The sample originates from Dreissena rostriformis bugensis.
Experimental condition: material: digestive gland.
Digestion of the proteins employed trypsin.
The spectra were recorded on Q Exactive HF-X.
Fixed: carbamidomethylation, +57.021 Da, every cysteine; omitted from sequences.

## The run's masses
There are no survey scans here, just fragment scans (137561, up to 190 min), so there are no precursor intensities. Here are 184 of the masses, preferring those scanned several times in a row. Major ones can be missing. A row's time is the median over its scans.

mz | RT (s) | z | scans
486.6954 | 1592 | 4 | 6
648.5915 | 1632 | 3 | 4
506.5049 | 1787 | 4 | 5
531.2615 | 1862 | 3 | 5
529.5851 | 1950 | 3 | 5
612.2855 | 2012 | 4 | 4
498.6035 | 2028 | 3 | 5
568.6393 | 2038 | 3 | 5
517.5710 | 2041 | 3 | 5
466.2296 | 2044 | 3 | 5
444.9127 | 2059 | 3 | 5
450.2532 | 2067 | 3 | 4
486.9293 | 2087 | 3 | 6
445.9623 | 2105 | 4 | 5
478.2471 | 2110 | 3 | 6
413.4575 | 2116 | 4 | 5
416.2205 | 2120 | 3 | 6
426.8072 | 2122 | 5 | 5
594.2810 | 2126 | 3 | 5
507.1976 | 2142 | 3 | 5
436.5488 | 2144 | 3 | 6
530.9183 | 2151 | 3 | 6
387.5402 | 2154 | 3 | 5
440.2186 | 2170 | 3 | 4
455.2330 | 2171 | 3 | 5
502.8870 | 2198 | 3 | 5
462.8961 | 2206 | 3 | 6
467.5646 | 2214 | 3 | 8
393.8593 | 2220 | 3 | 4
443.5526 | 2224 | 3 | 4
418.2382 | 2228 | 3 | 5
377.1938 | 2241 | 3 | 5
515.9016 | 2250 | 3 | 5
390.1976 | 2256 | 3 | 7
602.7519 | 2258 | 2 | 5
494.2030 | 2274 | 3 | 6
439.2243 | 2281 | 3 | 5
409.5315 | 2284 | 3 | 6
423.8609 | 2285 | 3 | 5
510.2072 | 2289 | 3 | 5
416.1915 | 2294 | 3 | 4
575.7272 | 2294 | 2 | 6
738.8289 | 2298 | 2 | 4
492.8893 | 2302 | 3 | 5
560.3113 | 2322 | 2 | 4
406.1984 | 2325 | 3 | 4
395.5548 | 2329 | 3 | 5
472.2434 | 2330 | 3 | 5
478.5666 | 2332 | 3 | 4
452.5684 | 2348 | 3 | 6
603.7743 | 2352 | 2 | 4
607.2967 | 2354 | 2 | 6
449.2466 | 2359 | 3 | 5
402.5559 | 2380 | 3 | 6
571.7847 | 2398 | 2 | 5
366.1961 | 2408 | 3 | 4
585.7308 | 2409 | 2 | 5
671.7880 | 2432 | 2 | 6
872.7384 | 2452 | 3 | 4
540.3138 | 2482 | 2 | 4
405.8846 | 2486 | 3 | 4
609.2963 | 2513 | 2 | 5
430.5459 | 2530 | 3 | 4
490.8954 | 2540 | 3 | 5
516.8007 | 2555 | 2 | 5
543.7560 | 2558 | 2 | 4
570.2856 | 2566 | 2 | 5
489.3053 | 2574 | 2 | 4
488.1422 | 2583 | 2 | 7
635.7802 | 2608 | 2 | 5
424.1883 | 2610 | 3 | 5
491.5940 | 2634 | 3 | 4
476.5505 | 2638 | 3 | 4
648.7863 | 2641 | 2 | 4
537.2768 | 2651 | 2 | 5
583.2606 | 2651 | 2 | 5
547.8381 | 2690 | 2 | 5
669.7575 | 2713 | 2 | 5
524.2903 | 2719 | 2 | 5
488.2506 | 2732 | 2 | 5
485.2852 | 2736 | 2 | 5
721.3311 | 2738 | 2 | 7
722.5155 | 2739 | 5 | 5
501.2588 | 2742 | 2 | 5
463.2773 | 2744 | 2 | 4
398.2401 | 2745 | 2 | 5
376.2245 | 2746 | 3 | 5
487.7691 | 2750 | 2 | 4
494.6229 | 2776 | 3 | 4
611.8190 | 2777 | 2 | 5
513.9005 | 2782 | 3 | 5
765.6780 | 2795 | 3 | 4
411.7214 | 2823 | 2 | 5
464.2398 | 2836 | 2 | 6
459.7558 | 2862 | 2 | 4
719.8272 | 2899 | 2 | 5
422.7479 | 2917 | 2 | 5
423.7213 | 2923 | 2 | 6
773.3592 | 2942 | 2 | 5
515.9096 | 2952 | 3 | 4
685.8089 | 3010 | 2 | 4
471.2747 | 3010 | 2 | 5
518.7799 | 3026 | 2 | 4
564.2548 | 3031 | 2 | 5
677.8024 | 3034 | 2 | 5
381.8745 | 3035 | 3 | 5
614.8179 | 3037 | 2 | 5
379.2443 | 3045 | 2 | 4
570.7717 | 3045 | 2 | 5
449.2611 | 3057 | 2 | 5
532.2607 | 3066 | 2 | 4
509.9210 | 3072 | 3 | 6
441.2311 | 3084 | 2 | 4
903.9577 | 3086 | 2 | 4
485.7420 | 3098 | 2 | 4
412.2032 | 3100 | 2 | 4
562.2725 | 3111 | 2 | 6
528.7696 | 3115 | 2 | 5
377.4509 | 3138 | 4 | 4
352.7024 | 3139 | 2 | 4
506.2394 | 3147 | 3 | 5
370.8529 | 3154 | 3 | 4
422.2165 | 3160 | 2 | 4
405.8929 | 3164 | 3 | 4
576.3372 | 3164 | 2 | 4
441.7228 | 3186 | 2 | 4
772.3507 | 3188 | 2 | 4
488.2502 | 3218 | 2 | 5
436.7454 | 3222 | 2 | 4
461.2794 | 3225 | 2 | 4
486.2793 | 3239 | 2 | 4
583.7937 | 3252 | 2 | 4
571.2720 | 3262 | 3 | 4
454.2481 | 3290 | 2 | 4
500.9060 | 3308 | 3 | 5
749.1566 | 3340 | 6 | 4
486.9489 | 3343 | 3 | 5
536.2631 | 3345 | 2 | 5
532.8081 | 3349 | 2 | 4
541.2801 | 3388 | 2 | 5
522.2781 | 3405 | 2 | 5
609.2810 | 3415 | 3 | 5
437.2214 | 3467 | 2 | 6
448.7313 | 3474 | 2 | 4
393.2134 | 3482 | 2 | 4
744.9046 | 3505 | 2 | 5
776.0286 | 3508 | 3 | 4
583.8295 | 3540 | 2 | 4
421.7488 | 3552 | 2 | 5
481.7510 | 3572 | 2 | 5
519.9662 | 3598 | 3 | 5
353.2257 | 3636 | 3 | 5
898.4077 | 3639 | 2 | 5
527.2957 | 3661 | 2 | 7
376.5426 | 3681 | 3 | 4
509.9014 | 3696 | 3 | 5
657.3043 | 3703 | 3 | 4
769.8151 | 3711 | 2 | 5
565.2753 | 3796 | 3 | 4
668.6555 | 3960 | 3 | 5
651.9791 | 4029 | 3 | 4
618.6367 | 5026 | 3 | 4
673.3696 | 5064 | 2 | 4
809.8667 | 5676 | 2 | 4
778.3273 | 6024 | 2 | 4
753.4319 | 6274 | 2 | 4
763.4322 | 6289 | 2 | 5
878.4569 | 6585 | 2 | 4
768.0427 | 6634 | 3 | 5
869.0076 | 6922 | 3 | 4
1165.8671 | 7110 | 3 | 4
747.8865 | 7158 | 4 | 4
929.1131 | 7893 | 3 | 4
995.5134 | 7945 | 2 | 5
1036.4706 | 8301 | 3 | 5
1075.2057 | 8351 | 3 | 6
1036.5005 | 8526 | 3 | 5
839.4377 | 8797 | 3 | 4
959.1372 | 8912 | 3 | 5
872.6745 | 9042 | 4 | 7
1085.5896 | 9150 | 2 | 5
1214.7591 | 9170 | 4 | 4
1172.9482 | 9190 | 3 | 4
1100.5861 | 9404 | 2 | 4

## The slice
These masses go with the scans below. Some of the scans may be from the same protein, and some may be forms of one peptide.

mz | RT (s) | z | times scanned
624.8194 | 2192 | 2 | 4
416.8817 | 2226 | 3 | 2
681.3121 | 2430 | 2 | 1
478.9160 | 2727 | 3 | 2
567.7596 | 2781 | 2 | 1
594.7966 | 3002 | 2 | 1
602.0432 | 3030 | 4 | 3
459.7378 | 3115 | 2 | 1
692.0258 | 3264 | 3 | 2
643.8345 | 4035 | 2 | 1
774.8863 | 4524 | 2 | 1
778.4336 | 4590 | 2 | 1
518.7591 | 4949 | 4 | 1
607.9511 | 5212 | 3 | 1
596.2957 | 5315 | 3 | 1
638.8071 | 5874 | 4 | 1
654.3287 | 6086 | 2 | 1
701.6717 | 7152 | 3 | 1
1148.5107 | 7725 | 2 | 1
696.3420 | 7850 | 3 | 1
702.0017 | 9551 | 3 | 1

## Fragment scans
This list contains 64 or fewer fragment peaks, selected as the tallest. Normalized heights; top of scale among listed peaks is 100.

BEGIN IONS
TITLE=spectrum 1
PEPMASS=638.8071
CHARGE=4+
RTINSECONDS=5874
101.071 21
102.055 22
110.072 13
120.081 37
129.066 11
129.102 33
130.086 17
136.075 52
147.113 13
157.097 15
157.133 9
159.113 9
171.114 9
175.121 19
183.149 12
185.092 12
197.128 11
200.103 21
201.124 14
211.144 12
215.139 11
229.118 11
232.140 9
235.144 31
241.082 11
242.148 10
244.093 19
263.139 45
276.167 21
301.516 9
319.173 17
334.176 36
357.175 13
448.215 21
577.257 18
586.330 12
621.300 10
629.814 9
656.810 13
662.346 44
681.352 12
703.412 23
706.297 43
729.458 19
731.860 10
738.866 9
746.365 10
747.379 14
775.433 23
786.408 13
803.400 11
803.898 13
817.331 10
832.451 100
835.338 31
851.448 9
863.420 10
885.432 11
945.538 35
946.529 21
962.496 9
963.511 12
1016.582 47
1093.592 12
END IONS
Interpreted peaks: 175.121 = y1 +R; 232.140 = y2 +G; 319.173 = y3 +S; 448.215 = y4 +E; 577.257 = y5 +E; 706.297 = y6 +E; 835.338 = y7 +E; 129.102 = b2(2+) +KK; 681.352 = b11(2+); 738.866 = b12(2+) +D; 817.331 = y7-H2O; 357.175 = int(IQD); 101.071 = imm Q; 102.055 = imm E; 136.075 = imm Y
Ranked matches:
- KKYNQTIQDLEDQLEEEESGR (confidence 99%)

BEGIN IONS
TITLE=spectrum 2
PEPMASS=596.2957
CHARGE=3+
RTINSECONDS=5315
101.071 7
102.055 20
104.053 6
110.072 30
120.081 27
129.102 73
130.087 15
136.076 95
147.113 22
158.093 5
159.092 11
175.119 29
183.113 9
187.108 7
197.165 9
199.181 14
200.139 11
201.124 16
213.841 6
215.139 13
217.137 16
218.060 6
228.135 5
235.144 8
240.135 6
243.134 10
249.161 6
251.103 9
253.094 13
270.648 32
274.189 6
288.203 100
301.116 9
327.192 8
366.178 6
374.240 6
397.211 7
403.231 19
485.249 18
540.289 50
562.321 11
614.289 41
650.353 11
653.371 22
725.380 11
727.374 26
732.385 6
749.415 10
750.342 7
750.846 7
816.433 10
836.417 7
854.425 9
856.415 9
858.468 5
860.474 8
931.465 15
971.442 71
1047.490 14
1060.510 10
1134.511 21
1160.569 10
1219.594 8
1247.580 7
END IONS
Interpreted peaks: 175.119 = y1 +R; 288.203 = y2 +I; 403.231 = y3 +D; 540.289 = y4 +H; 270.648 = y4(2+); 653.371 = y5 +L; 327.192 = y5(2+); 816.433 = y6 +Y; 931.465 = y7 +D; 1060.510 = y8 +E; 485.249 = b4; 614.289 = b5 +E; 727.374 = b6 +L; 856.415 = b7 +E; 971.442 = b8 +D; 1134.511 = b9 +Y; 1247.580 = b10 +L; 750.342 = b12(2+) +HD; 158.093 = y1-NH3; 120.081 = b2-NH3(2+); 1219.594 = a10; 215.139 = int(EL-CO); 243.134 = int(EL); 253.094 = int(HD); 366.178 = int(LHD); 102.055 = imm E; 110.072 = imm H; 136.076 = imm Y; 750.846 = b12(2+) iso1
Ranked matches:
- VRNDELEDYLHDIR (confidence 99%)

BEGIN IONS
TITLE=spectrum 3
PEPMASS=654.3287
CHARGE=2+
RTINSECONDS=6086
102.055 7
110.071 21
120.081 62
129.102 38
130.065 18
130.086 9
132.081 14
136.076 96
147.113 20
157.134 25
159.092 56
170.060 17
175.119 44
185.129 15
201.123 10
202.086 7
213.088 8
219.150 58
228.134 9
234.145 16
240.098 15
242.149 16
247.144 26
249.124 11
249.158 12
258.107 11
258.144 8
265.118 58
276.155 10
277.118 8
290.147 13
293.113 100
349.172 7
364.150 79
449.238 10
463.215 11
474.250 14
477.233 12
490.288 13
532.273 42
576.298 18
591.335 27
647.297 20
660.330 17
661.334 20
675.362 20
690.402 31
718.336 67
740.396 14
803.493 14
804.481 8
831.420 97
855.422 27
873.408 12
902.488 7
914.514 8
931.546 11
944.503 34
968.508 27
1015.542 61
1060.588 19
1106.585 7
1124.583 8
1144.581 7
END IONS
Interpreted peaks: 175.119 = y1 +R; 290.147 = y2 +D; 532.273 = y4 +LE; 647.297 = y5 +D; 718.336 = y6 +A; 831.420 = y7 +I; 944.503 = y8 +I; 1015.542 = y9 +A; 1144.581 = y10 +E; 293.113 = b2 +YE; 364.150 = b3 +A; 477.233 = b4 +I; 265.118 = a2; 449.238 = a4; 157.134 = int(AI-CO); 185.129 = int(AI); 102.055 = imm E; 136.076 = imm Y
Ranked matches:
- YEAIIADLEDR (confidence 99%)

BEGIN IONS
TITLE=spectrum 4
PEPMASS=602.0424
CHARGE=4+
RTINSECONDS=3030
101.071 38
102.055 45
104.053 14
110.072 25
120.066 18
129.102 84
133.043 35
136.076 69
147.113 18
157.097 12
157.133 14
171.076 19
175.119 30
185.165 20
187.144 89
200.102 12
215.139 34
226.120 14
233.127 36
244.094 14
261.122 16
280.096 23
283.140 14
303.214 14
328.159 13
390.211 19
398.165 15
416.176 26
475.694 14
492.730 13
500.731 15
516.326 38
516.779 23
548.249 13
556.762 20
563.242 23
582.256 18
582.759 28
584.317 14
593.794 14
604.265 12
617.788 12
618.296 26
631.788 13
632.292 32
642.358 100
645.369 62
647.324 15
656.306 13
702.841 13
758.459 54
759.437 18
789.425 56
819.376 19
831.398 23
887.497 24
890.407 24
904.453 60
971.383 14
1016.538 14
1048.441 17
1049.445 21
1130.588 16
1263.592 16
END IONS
Interpreted peaks: 147.113 = y1 +K; 303.214 = y2 +R; 516.326 = y4 +NV; 645.369 = y5 +E; 758.459 = y6 +L; 887.497 = y7 +E; 1016.538 = y8 +E; 1130.588 = y9 +N; 647.324 = y10(2+) +Y; 492.730 = b8(2+); 556.762 = b9(2+) +Q; 129.102 = y1-H2O; 702.841 = y11-NH3(2+); 226.120 = b4-NH3(2+); 548.249 = b9-NH3(2+); 101.071 = imm Q; 102.055 = imm E; 104.053 = imm M; 110.072 = imm H; 136.076 = imm Y
Ranked matches:
- TKHTQQMEQYNEELENVRK (confidence 99%)
Probably mixed in: GDKDFPEAAVR (2+, m/z 602.80): 175.119 = y1; 416.176 = b4; 642.358 = y6; 789.425 = y7; 904.453 = y8

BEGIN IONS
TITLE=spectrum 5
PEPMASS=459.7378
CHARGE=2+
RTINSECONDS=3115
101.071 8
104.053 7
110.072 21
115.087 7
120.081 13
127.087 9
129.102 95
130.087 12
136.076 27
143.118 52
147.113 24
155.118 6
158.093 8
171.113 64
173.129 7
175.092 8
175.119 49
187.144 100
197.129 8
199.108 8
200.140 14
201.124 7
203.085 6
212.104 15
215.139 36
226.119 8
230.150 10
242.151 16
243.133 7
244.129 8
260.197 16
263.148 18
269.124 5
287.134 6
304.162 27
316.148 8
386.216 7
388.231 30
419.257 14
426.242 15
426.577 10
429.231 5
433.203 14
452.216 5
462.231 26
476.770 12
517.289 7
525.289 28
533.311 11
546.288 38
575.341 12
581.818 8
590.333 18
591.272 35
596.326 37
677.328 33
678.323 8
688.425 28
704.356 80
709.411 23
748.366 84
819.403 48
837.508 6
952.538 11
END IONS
Interpreted peaks: 175.119 = y1 +R; 304.162 = y2 +E; 433.203 = y3 +E; 546.288 = y4 +L; 677.328 = y5 +M; 748.366 = y6 +A; 819.403 = y7 +A; 171.113 = b2 +VA; 242.151 = b3 +A; 158.093 = y1-NH3; 287.134 = y2-NH3; 143.118 = a2; 104.053 = imm M
Ranked matches:
- VAAMLEER (confidence 99%)

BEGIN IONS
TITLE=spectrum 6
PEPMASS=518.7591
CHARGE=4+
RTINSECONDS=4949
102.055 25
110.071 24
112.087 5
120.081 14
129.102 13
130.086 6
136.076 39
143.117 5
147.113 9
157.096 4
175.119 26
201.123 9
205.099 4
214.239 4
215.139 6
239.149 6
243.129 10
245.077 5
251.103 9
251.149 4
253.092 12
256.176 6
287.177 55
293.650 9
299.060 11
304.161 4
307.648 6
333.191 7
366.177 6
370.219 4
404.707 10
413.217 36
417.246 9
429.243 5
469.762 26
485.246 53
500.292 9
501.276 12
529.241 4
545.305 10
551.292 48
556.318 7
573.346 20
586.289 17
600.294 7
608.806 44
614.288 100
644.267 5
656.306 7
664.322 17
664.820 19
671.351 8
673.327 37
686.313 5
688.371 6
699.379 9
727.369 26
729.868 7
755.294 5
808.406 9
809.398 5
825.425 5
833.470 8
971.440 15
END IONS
Relative to scan 2, the neutral mass is about 285.14 Da heavier. Shared peaks include that scan's b4, b5, b6, b8 and y1. Shifted by that mass, divided by the ion's charge: that scan's y2 to 573.346 (y4 here), y3 to 688.371 (y5 here), y4 to 825.425 (y6 here), y4(2+) to 413.217 (y6(2+) here), y5(2+) to 469.762 (y7(2+) here).
Interpreted peaks: 175.119 = y1 +R; 304.161 = y2 +E; 573.346 = y4 +IR; 287.177 = y4(2+); 688.371 = y5 +D; 825.425 = y6 +H; 413.217 = y6(2+); 469.762 = y7(2+) +L; 551.292 = y8(2+) +Y; 608.806 = y9(2+) +D; 673.327 = y10(2+) +E; 729.868 = y11(2+) +L; 256.176 = b2 +VR; 370.219 = b3 +N; 485.246 = b4 +D; 243.129 = b4(2+); 614.288 = b5 +E; 307.648 = b5(2+); 727.369 = b6 +L; 971.440 = b8 +ED; 556.318 = y4-NH3; 671.351 = y5-NH3; 808.406 = y6-NH3; 404.707 = y6-NH3(2+); 600.294 = y9-NH3(2+); 664.322 = y10-H2O(2+); 664.820 = y10-NH3(2+); 239.149 = b2-NH3; 120.081 = b2-NH3(2+); 586.289 = a5; 699.379 = a6; 245.077 = int(DE); 251.149 = int(LH); 253.092 = int(HD); 366.177 = int(LHD); 529.241 = int(DYLH); 102.055 = imm E; 110.071 = imm H; 112.087 = imm R-NH3; 136.076 = imm Y
Ranked matches:
- VRNDELEDYLHDIRER (confidence 99%)

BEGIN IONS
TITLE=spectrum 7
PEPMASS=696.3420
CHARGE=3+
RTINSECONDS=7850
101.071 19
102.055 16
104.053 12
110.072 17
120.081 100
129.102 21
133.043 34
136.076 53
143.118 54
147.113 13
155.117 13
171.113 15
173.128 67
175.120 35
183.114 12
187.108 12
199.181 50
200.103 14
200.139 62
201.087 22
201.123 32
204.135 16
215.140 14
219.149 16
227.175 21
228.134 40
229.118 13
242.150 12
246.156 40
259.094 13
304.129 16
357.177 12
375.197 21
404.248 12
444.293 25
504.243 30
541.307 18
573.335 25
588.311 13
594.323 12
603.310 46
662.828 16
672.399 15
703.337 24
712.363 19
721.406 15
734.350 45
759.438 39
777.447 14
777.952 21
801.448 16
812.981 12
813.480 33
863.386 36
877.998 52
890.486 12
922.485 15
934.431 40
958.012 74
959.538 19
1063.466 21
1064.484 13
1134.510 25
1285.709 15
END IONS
Interpreted peaks: 175.120 = y1 +R; 246.156 = y2 +A; 375.197 = y3 +E; 504.243 = y4 +E; 603.310 = y5 +V; 734.350 = y6 +M; 863.386 = y7 +E; 934.431 = y8 +A; 1063.466 = y9 +E; 1134.510 = y10 +A; 228.134 = b2 +NI; 712.363 = b6; 200.139 = a2; 357.177 = int(LNE); 101.071 = imm Q; 102.055 = imm E; 104.053 = imm M
Ranked matches:
- NILNEQLQAEAEMVEEAR (confidence 99%)

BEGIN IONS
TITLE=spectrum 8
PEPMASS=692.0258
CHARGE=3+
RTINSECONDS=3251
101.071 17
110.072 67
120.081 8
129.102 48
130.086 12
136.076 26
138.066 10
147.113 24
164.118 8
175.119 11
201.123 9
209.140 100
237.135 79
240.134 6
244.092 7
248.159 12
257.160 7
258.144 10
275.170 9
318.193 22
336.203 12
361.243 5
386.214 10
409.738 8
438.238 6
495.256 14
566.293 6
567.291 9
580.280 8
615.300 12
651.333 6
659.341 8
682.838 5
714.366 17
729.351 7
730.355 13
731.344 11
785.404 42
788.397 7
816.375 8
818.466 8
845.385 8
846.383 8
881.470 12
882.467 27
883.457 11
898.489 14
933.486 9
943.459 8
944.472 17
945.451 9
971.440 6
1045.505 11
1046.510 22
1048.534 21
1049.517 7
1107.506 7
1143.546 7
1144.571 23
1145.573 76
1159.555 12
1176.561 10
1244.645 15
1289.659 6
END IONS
Interpreted peaks: 147.113 = y1 +K; 248.159 = y2 +T; 361.243 = y3 +L; 818.466 = y7; 409.738 = y7(2+); 933.486 = y8 +D; 1048.534 = y9 +D; 1289.659 = y11 +IQ; 615.300 = b5; 714.366 = b6 +V; 785.404 = b7 +A; 898.489 = b8 +I; 729.351 = b13(2+); 129.102 = y1-H2O; 130.086 = y1-NH3; 1159.555 = y10-NH3; 580.280 = y10-NH3(2+); 881.470 = b8-NH3; 101.071 = imm Q
Ranked matches:
- KLEEDVAIQDDSNQKLTK (confidence 98%)

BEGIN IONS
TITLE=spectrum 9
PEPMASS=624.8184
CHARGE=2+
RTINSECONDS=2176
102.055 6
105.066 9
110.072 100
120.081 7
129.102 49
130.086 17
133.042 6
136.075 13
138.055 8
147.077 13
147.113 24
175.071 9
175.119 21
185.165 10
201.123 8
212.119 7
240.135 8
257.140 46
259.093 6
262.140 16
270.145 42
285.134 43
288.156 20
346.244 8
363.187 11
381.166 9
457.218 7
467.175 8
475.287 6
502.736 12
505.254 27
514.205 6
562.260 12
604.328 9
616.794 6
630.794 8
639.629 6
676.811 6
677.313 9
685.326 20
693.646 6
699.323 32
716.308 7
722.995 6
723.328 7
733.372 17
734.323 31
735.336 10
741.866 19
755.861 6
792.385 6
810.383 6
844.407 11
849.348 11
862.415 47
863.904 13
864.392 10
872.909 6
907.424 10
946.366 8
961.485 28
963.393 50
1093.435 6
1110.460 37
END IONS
Interpreted peaks: 147.113 = y1 +K; 346.244 = y3 +KA; 475.287 = y4 +E; 604.328 = y5 +E; 733.372 = y6 +E; 862.415 = y7 +E; 961.485 = y8 +V; 175.071 = b2 +SS; 288.156 = b3 +L; 129.102 = y1-H2O; 130.086 = y1-NH3; 201.123 = y2-NH3; 844.407 = y7-H2O; 270.145 = b3-H2O; 147.077 = a2; 102.055 = imm E
Ranked matches:
- SSLVEEEEKAK (confidence 99%)

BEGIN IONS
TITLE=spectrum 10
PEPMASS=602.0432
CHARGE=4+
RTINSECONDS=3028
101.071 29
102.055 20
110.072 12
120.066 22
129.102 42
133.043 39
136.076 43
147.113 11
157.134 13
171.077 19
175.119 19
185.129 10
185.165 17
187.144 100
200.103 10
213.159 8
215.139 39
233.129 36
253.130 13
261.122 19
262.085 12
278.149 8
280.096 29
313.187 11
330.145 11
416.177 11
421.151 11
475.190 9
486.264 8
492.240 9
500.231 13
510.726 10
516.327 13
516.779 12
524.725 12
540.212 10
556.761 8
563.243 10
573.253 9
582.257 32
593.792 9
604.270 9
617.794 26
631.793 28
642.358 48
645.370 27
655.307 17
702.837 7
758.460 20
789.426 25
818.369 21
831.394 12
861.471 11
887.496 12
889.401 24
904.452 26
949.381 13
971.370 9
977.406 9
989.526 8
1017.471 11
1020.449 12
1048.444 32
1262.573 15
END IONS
The same precursor as scan 4 and at about the same time. Recurring here: scan 4's b9(2+), y1, y4, y5, y6 and y7.
Interpreted peaks: 147.113 = y1 +K; 516.327 = y4 +NVR; 645.370 = y5 +E; 758.460 = y6 +L; 887.496 = y7 +E; 556.761 = b9(2+); 129.102 = y1-H2O; 702.837 = y11-NH3(2+); 101.071 = imm Q; 102.055 = imm E; 110.072 = imm H; 136.076 = imm Y
Ranked matches:
- TKHTQQMEQYNEELENVRK (confidence 90%)
Probably mixed in: GDKDFPEAAVR (2+, m/z 602.80): 175.119 = y1; 416.177 = b4; 642.358 = y6; 789.426 = y7; 904.452 = y8

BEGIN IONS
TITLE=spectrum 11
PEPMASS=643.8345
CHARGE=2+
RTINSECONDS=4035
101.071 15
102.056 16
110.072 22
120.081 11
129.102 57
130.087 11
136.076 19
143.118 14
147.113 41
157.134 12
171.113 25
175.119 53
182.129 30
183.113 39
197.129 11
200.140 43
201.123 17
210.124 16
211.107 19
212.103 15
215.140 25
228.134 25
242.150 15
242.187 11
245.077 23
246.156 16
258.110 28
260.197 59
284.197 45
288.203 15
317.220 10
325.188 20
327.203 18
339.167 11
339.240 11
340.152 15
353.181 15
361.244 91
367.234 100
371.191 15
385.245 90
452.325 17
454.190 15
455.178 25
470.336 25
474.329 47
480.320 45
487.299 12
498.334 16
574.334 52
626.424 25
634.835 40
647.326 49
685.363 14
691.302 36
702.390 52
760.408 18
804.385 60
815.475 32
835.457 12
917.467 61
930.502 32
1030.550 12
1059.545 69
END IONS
Interpreted peaks: 175.119 = y1 +R; 246.156 = y2 +A; 487.299 = y4 +QL; 574.334 = y5 +S; 702.390 = y6 +Q; 815.475 = y7 +L; 930.502 = y8 +D; 1059.545 = y9 +E; 228.134 = b2 +QV; 685.363 = y6-NH3; 210.124 = b2-H2O; 211.107 = b2-NH3; 339.167 = b3-H2O; 340.152 = b3-NH3; 454.190 = b4-H2O; 455.178 = b4-NH3; 101.071 = a1; 200.140 = a2; 634.835 = precursor-H2O(2+); 102.056 = imm E
Ranked matches:
- QVEDLQSQLAR (confidence 99%)

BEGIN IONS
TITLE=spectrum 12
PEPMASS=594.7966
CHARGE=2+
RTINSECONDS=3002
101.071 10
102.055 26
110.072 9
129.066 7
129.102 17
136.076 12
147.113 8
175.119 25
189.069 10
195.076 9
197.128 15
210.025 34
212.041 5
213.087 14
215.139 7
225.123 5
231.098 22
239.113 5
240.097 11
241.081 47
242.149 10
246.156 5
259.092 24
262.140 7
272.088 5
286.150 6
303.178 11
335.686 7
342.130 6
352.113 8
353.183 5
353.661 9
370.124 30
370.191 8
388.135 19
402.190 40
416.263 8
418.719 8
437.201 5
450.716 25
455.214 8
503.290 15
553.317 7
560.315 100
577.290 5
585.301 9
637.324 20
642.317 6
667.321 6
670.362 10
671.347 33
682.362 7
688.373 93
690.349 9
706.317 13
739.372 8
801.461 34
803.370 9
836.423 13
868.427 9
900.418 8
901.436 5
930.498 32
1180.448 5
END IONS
Interpreted peaks: 175.119 = y1 +R; 303.178 = y2 +Q; 416.263 = y3 +L; 503.290 = y4 +S; 560.315 = y5 +G; 688.373 = y6 +Q; 801.461 = y7 +I; 930.498 = y8 +E; 259.092 = b2 +EE; 388.135 = b3 +E; 286.150 = y2-NH3; 670.362 = y6-H2O; 671.347 = y6-NH3; 335.686 = y6-H2O(2+); 241.081 = b2-H2O; 370.124 = b3-H2O; 102.055 = a1; 231.098 = a2; 242.149 = int(IQ); 101.071 = imm Q
Ranked matches:
- EEEIQGSLQR (confidence 99%)

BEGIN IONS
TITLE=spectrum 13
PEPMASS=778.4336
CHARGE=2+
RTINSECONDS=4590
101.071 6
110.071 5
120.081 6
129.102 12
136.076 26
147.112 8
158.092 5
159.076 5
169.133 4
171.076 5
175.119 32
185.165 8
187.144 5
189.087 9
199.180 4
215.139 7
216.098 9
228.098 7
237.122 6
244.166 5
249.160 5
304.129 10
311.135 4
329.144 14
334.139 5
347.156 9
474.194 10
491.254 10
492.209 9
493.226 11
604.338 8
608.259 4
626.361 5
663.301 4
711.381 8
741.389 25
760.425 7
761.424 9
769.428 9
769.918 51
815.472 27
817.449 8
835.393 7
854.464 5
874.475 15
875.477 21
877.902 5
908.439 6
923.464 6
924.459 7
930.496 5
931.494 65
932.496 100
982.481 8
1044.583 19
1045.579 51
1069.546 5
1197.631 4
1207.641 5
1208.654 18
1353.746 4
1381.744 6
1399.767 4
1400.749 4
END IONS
Relative to scan 11, this peptide measures about 269.20 Da heavier. Recurring here: scan 11's y1, y7 and y8.
Interpreted peaks: 175.119 = y1 +R; 815.472 = y7; 930.496 = y8 +D; 1399.767 = y12; 626.361 = b5; 741.389 = b6 +D; 854.464 = b7 +L; 1069.546 = b9 +QS; 1197.631 = b10 +Q; 1381.744 = b12 +LA; 158.092 = y1-NH3; 1353.746 = a12; 769.428 = precursor-H2O(2+); 769.918 = precursor-NH3(2+); 101.071 = imm Q
Ranked matches:
- RLQVEDLQSQLAR (confidence 99%)

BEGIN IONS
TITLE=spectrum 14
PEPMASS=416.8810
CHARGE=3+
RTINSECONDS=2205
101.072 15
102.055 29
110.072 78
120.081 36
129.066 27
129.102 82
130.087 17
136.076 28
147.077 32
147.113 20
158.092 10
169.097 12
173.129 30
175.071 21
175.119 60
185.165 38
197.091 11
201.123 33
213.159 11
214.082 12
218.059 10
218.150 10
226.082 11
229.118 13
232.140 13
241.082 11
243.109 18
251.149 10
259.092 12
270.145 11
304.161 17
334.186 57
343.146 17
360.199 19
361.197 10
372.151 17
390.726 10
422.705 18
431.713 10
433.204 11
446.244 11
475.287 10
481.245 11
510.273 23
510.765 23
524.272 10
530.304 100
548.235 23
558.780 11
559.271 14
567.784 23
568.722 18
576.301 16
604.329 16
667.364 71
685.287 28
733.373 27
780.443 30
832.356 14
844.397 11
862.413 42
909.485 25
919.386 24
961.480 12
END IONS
The same neutral mass as scan 9, at another charge and at about the same time. Shared peaks include scan 9's b2, y1, y4, y5, y6, y7 and y8.
Interpreted peaks: 147.113 = y1 +K; 218.150 = y2 +A; 475.287 = y4 +EK; 604.329 = y5 +E; 733.373 = y6 +E; 862.413 = y7 +E; 431.713 = y7(2+); 961.480 = y8 +V; 481.245 = y8(2+); 175.071 = b2 +SS; 129.102 = y1-H2O; 130.087 = y1-NH3; 201.123 = y2-NH3; 844.397 = y7-H2O; 422.705 = y7-H2O(2+); 270.145 = b3-H2O; 147.077 = a2; 102.055 = imm E
Ranked matches:
- SSLVEEEEKAK (confidence 99%)

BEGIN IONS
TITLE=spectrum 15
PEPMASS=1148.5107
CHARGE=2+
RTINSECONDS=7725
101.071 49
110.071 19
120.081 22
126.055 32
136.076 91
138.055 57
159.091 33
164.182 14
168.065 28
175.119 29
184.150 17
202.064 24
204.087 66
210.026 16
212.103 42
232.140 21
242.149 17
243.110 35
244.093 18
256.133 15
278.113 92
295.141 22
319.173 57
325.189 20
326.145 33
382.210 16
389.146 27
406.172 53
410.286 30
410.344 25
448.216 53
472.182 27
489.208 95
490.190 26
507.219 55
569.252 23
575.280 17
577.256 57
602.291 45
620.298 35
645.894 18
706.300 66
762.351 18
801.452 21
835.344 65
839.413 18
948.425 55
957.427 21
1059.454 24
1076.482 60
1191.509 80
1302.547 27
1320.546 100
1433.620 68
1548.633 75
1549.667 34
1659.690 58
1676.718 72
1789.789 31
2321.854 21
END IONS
Compared with scan 1, this peptide measures about 256.19 Da lighter. The peaks in common include scan 1's y1, y2, y3, y4, y5, y6 and y7.
Interpreted peaks: 175.119 = y1 +R; 232.140 = y2 +G; 319.173 = y3 +S; 448.216 = y4 +E; 577.256 = y5 +E; 706.300 = y6 +E; 835.344 = y7 +E; 948.425 = y8 +L; 1076.482 = y9 +Q; 1191.509 = y10 +D; 1320.546 = y11 +E; 1433.620 = y12 +L; 1676.718 = y14 +QD; 1789.789 = y15 +I; 278.113 = b2 +YN; 406.172 = b3 +Q; 507.219 = b4 +T; 620.298 = b5 +I; 1059.454 = y9-NH3; 1302.547 = y11-H2O; 1659.690 = y14-NH3; 389.146 = b3-NH3; 489.208 = b4-H2O; 490.190 = b4-NH3; 602.291 = b5-H2O; 242.149 = int(IQ); 243.110 = int(NQ); 244.093 = int(QD); 101.071 = imm Q; 136.076 = imm Y
Ranked matches:
- YNQTIQDLEDQLEEEESGR (confidence 99%)

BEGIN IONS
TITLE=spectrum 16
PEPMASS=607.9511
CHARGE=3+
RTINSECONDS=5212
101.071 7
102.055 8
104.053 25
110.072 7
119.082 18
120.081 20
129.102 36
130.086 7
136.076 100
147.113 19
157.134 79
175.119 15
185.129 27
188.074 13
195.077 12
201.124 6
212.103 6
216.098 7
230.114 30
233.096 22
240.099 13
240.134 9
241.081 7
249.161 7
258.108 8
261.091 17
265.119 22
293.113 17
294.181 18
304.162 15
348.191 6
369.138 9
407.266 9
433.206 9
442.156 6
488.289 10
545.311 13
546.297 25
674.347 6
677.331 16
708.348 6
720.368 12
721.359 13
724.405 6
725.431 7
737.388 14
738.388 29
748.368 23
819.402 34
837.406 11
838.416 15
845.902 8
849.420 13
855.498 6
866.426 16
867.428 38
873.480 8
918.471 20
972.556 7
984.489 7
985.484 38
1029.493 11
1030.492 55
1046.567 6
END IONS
Against scan 5, this peptide measures about 903.37 Da heavier. Recurring here: that scan's y1, y2, y3, y5, y6 and y7.
Interpreted peaks: 175.119 = y1 +R; 304.162 = y2 +E; 433.206 = y3 +E; 677.331 = y5 +ML; 748.368 = y6 +A; 819.402 = y7 +A; 918.471 = y8 +V; 1046.567 = y9 +K; 845.902 = y14(2+); 261.091 = b2 +ME; 708.348 = y12-NH3(2+); 233.096 = a2; 101.071 = imm Q; 102.055 = imm E; 104.053 = imm M
Ranked matches:
- MEEQEEKVAAMLEER (confidence 99%)
Probably mixed in: ALYEQSDIFK (2+, m/z 607.31): 147.113 = y1; 185.129 = b2; 294.181 = y2; 348.191 = b3; 407.266 = y3; 737.388 = y6; 866.426 = y7; 1029.493 = y8

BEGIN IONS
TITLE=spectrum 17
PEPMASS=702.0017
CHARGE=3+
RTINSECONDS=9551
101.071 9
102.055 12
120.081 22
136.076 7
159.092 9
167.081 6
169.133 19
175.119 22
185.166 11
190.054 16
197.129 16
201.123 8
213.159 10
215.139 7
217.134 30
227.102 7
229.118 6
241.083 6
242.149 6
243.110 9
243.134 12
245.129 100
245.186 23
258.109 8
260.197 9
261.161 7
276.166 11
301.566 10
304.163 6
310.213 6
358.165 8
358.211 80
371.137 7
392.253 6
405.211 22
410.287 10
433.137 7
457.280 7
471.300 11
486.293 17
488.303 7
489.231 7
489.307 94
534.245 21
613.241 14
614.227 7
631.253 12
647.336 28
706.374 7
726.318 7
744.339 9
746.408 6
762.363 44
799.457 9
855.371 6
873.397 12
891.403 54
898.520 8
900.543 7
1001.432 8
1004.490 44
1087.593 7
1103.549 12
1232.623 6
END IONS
Interpreted peaks: 175.119 = y1 +R; 304.163 = y2 +E; 405.211 = y3 +T; 534.245 = y4 +E; 647.336 = y5 +L; 762.363 = y6 +D; 891.403 = y7 +E; 1004.490 = y8 +L; 1103.549 = y9 +V; 1232.623 = y10 +E; 631.253 = b5; 744.339 = b6 +L; 1001.432 = b8 +QE; 873.397 = y7-H2O; 371.137 = b3-H2O; 613.241 = b5-H2O; 614.227 = b5-NH3; 726.318 = b6-H2O; 855.371 = b7-NH3; 102.055 = a1; 101.071 = imm Q
Ranked matches:
- EMQNQLQEVLEDLETER (confidence 99%)

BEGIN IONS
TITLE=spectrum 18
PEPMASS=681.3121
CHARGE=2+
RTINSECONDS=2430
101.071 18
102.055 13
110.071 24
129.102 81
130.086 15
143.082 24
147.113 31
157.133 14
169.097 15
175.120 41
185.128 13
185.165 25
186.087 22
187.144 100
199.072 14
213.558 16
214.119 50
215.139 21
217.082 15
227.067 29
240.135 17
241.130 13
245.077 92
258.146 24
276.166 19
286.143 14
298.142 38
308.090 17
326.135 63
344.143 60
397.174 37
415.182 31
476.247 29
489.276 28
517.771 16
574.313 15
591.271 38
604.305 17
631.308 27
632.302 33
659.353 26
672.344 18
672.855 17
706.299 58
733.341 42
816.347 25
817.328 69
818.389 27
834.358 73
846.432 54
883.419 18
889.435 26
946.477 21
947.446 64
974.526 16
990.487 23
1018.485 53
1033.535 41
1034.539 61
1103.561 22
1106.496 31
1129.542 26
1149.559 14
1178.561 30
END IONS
Interpreted peaks: 147.113 = y1 +K; 476.247 = y4 +SNQ; 591.271 = y5 +D; 706.299 = y6 +D; 834.358 = y7 +Q; 947.446 = y8 +I; 1018.485 = y9 +A; 245.077 = b2 +ED; 344.143 = b3 +V; 415.182 = b4 +A; 129.102 = y1-H2O; 130.086 = y1-NH3; 258.146 = y2-NH3; 816.347 = y7-H2O; 817.328 = y7-NH3; 227.067 = b2-H2O; 326.135 = b3-H2O; 397.174 = b4-H2O; 102.055 = a1; 217.082 = a2; 101.071 = imm Q
Ranked matches:
- EDVAIQDDSNQK (confidence 99%)

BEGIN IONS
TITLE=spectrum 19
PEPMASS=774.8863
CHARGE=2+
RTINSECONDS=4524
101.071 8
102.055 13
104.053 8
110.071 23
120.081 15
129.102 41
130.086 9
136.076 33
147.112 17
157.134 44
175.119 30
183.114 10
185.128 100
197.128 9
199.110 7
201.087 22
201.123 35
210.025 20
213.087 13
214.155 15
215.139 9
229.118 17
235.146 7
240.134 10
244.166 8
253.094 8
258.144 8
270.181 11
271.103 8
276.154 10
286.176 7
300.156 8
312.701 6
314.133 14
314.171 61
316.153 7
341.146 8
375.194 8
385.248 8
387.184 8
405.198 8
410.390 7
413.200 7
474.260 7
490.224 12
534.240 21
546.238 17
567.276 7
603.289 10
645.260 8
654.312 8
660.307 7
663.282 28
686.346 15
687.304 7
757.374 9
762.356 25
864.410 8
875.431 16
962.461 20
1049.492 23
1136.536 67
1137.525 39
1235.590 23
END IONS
Interpreted peaks: 147.112 = y1 +K; 276.154 = y2 +E; 405.198 = y3 +E; 534.240 = y4 +E; 663.282 = y5 +E; 762.356 = y6 +V; 875.431 = y7 +L; 962.461 = y8 +S; 1049.492 = y9 +S; 1136.536 = y10 +S; 1235.590 = y11 +V; 185.128 = b2 +LA; 314.171 = b3 +E; 129.102 = y1-H2O; 130.086 = y1-NH3; 258.144 = y2-H2O; 387.184 = y3-H2O; 157.134 = a2; 286.176 = a3; 183.114 = int(SL-H2O); 201.087 = int(AE); 201.123 = int(SL); 229.118 = int(EV); 300.156 = int(AEV); 102.055 = imm E
Ranked matches:
- LAEVSSSLVEEEEK (confidence 99%)

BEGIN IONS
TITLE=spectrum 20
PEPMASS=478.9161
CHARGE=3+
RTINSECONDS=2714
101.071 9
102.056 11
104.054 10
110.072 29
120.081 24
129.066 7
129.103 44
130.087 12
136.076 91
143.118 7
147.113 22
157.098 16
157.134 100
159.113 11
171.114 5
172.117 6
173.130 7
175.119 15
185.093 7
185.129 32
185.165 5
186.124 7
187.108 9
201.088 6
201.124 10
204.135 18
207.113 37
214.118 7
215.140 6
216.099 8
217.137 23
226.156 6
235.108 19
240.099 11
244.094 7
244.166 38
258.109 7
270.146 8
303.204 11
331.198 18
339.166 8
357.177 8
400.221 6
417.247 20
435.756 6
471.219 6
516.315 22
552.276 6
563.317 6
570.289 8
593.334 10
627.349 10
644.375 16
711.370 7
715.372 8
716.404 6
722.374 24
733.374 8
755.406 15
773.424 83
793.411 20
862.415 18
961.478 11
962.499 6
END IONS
Against scan 9, this peptide measures about 186.10 Da heavier. Recurring here: that scan's y1, y6, y7 and y8.
Interpreted peaks: 147.113 = y1 +K; 733.374 = y6; 862.415 = y7 +E; 961.478 = y8 +V; 187.108 = b2 +VS; 129.103 = y1-H2O; 130.087 = y1-NH3; 201.124 = y2-NH3; 159.113 = a2; 102.056 = imm E
Ranked matches:
- VSSSLVEEEEKAK (confidence 90%)

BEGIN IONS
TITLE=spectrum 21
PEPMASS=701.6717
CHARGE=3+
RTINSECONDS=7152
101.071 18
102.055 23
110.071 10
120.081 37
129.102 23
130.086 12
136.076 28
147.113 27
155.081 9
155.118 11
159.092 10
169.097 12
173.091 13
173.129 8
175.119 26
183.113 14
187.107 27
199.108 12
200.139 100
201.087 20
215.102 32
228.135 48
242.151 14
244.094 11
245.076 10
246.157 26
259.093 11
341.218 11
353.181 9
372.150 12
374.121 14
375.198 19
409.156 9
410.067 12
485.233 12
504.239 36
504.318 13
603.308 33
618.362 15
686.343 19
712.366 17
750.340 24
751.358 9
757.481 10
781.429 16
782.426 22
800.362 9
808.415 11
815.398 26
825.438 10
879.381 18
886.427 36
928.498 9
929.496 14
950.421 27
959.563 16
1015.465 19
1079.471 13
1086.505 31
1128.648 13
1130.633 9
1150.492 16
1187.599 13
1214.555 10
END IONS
Compared with scan 7, this peptide measures about 15.99 Da heavier. Recurring here: that scan's b2, b6, y1, y2, y3, y4 and y5. Shifted by that mass: that scan's y6 to 750.340, y7 to 879.381, y8 to 950.421, y9 to 1079.471, y10 to 1150.492.
Interpreted peaks: 175.119 = y1 +R; 246.157 = y2 +A; 375.198 = y3 +E; 504.239 = y4 +E; 603.308 = y5 +V; 750.340 = y6 +M(+15.99); 879.381 = y7 +E; 950.421 = y8 +A; 1079.471 = y9 +E; 1150.492 = y10 +A; 228.135 = b2 +NI; 341.218 = b3 +L; 712.366 = b6 +NEQ; 825.438 = b7 +L; 686.343 = y6-CH4SO; 886.427 = y8-CH4SO; 1015.465 = y9-CH4SO; 1086.505 = y10-CH4SO; 1214.555 = y11-CH4SO; 751.358 = y13-H2O(2+); 808.415 = b7-NH3; 200.139 = a2; 372.150 = int(NEQ); 485.233 = int(LNEQ); 101.071 = imm Q; 102.055 = imm E
Ranked matches:
- NILNEQLQAEAEM(+15.99)VEEAR (confidence 99%)
Probably mixed in: VDEEFYNMIIK (2+, m/z 700.84): 147.113 = y1; 215.102 = b2; 504.318 = y4; 618.362 = y5; 781.429 = y6; 928.498 = y7

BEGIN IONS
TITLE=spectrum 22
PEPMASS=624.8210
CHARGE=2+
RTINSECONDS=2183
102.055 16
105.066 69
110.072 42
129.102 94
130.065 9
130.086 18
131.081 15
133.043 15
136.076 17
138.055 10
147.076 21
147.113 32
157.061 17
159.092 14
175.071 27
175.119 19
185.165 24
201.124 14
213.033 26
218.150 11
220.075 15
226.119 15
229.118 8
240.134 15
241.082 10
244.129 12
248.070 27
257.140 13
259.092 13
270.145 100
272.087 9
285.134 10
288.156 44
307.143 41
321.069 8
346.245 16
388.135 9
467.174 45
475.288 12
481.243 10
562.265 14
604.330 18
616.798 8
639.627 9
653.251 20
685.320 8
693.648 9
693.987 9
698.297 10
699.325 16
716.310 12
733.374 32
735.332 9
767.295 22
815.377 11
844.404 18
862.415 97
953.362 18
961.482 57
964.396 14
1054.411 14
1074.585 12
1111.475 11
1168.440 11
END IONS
Same precursor as scan 9 and at about the same time. The peaks in common include scan 9's b3, y1, y3, y4, y5, y6, y7 and y8.
Interpreted peaks: 147.113 = y1 +K; 218.150 = y2 +A; 346.245 = y3 +K; 475.288 = y4 +E; 604.330 = y5 +E; 733.374 = y6 +E; 862.415 = y7 +E; 961.482 = y8 +V; 481.243 = y8(2+); 175.071 = b2 +SS; 288.156 = b3 +L; 129.102 = y1-H2O; 130.086 = y1-NH3; 201.124 = y2-NH3; 844.404 = y7-H2O; 157.061 = b2-H2O; 270.145 = b3-H2O; 147.076 = a2; 388.135 = int(EEE); 102.055 = imm E
Ranked matches:
- SSLVEEEEKAK (confidence 99%)

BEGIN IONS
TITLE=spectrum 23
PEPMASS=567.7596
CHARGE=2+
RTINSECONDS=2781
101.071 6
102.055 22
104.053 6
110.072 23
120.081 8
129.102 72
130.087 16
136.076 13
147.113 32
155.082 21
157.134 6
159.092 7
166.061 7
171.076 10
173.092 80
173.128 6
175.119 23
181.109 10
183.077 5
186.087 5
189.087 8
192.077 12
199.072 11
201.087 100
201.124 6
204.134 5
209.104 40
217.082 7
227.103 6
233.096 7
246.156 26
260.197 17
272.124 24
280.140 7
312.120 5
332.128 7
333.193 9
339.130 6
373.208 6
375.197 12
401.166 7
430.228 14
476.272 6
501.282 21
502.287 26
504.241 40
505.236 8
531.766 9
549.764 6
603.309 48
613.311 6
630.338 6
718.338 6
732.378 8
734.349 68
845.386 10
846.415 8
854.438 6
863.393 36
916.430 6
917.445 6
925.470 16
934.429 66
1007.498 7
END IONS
Compared with scan 7, the neutral mass is about 952.50 Da lighter. Shared peaks include that scan's y1, y2, y3, y4, y5, y6, y7 and y8.
Interpreted peaks: 175.119 = y1 +R; 246.156 = y2 +A; 375.197 = y3 +E; 504.241 = y4 +E; 603.309 = y5 +V; 734.349 = y6 +M; 863.393 = y7 +E; 934.429 = y8 +A; 201.087 = b2 +AE; 272.124 = b3 +A; 401.166 = b4 +E; 845.386 = y7-H2O; 183.077 = b2-H2O; 173.092 = a2; 332.128 = int(AEM); 102.055 = imm E; 104.053 = imm M
Ranked matches:
- AEAEMVEEAR (confidence 99%)

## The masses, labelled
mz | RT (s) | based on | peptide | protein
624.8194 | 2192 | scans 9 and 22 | SSLVEEEEKAK | Myosin motor domain-containing protein (A0A9D4RDQ0)
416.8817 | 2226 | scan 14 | SSLVEEEEKAK | Myosin motor domain-containing protein (A0A9D4RDQ0)
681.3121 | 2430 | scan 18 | EDVAIQDDSNQK | Myosin motor domain-containing protein (A0A9D4RDQ0)
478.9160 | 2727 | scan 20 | VSSSLVEEEEKAK | Myosin motor domain-containing protein (A0A9D4RDQ0)
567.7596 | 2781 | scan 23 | AEAEMVEEAR | Myosin motor domain-containing protein (A0A9D4RDQ0)
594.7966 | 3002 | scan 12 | EEEIQGSLQR | Myosin motor domain-containing protein (A0A9D4RDQ0)
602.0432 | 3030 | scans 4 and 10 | TKHTQQMEQYNEELENVRK | Myosin motor domain-containing protein (A0A9D4RDQ0)
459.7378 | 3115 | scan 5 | VAAMLEER | Myosin motor domain-containing protein (A0A9D4RDQ0)
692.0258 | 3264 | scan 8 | KLEEDVAIQDDSNQKLTK | Myosin motor domain-containing protein (A0A9D4RDQ0)
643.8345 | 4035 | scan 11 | QVEDLQSQLAR | Myosin motor domain-containing protein (A0A9D4RDQ0)
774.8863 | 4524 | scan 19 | LAEVSSSLVEEEEK | Myosin motor domain-containing protein (A0A9D4RDQ0)
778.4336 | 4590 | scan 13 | RLQVEDLQSQLAR | Myosin motor domain-containing protein (A0A9D4RDQ0)
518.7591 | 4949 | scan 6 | VRNDELEDYLHDIRER | Myosin motor domain-containing protein (A0A9D4RDQ0)
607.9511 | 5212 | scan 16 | MEEQEEKVAAMLEER | Myosin motor domain-containing protein (A0A9D4RDQ0)
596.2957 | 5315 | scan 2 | VRNDELEDYLHDIR | Myosin motor domain-containing protein (A0A9D4RDQ0)
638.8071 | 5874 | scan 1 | KKYNQTIQDLEDQLEEEESGR | Myosin motor domain-containing protein (A0A9D4RDQ0)
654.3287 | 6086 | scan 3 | YEAIIADLEDR | Myosin motor domain-containing protein (A0A9D4RDQ0)
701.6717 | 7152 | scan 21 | NILNEQLQAEAEM(+15.99)VEEAR | Myosin motor domain-containing protein (A0A9D4RDQ0)
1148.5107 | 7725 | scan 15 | YNQTIQDLEDQLEEEESGR | Myosin motor domain-containing protein (A0A9D4RDQ0)
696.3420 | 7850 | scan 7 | NILNEQLQAEAEMVEEAR | Myosin motor domain-containing protein (A0A9D4RDQ0)
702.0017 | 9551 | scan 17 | EMQNQLQEVLEDLETER | Myosin motor domain-containing protein (A0A9D4RDQ0)

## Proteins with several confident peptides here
- Scans 1, 2, 3, 4, 5, 6, 7, 8, 9, 10, 11, 12, 13, 14, 15, 16, 17, 18, 19, 20, 21, 22 and 23: 19 peptides of Myosin motor domain-containing protein (DPMN_026642, A0A9D4RDQ0, Dreissena polymorpha). These scans cover residues 783-800, 808-859, 875-892, 901-916, 925-935, 968-980, 982-991, 1008-1024 and 1092-1110 of its 1856 residues.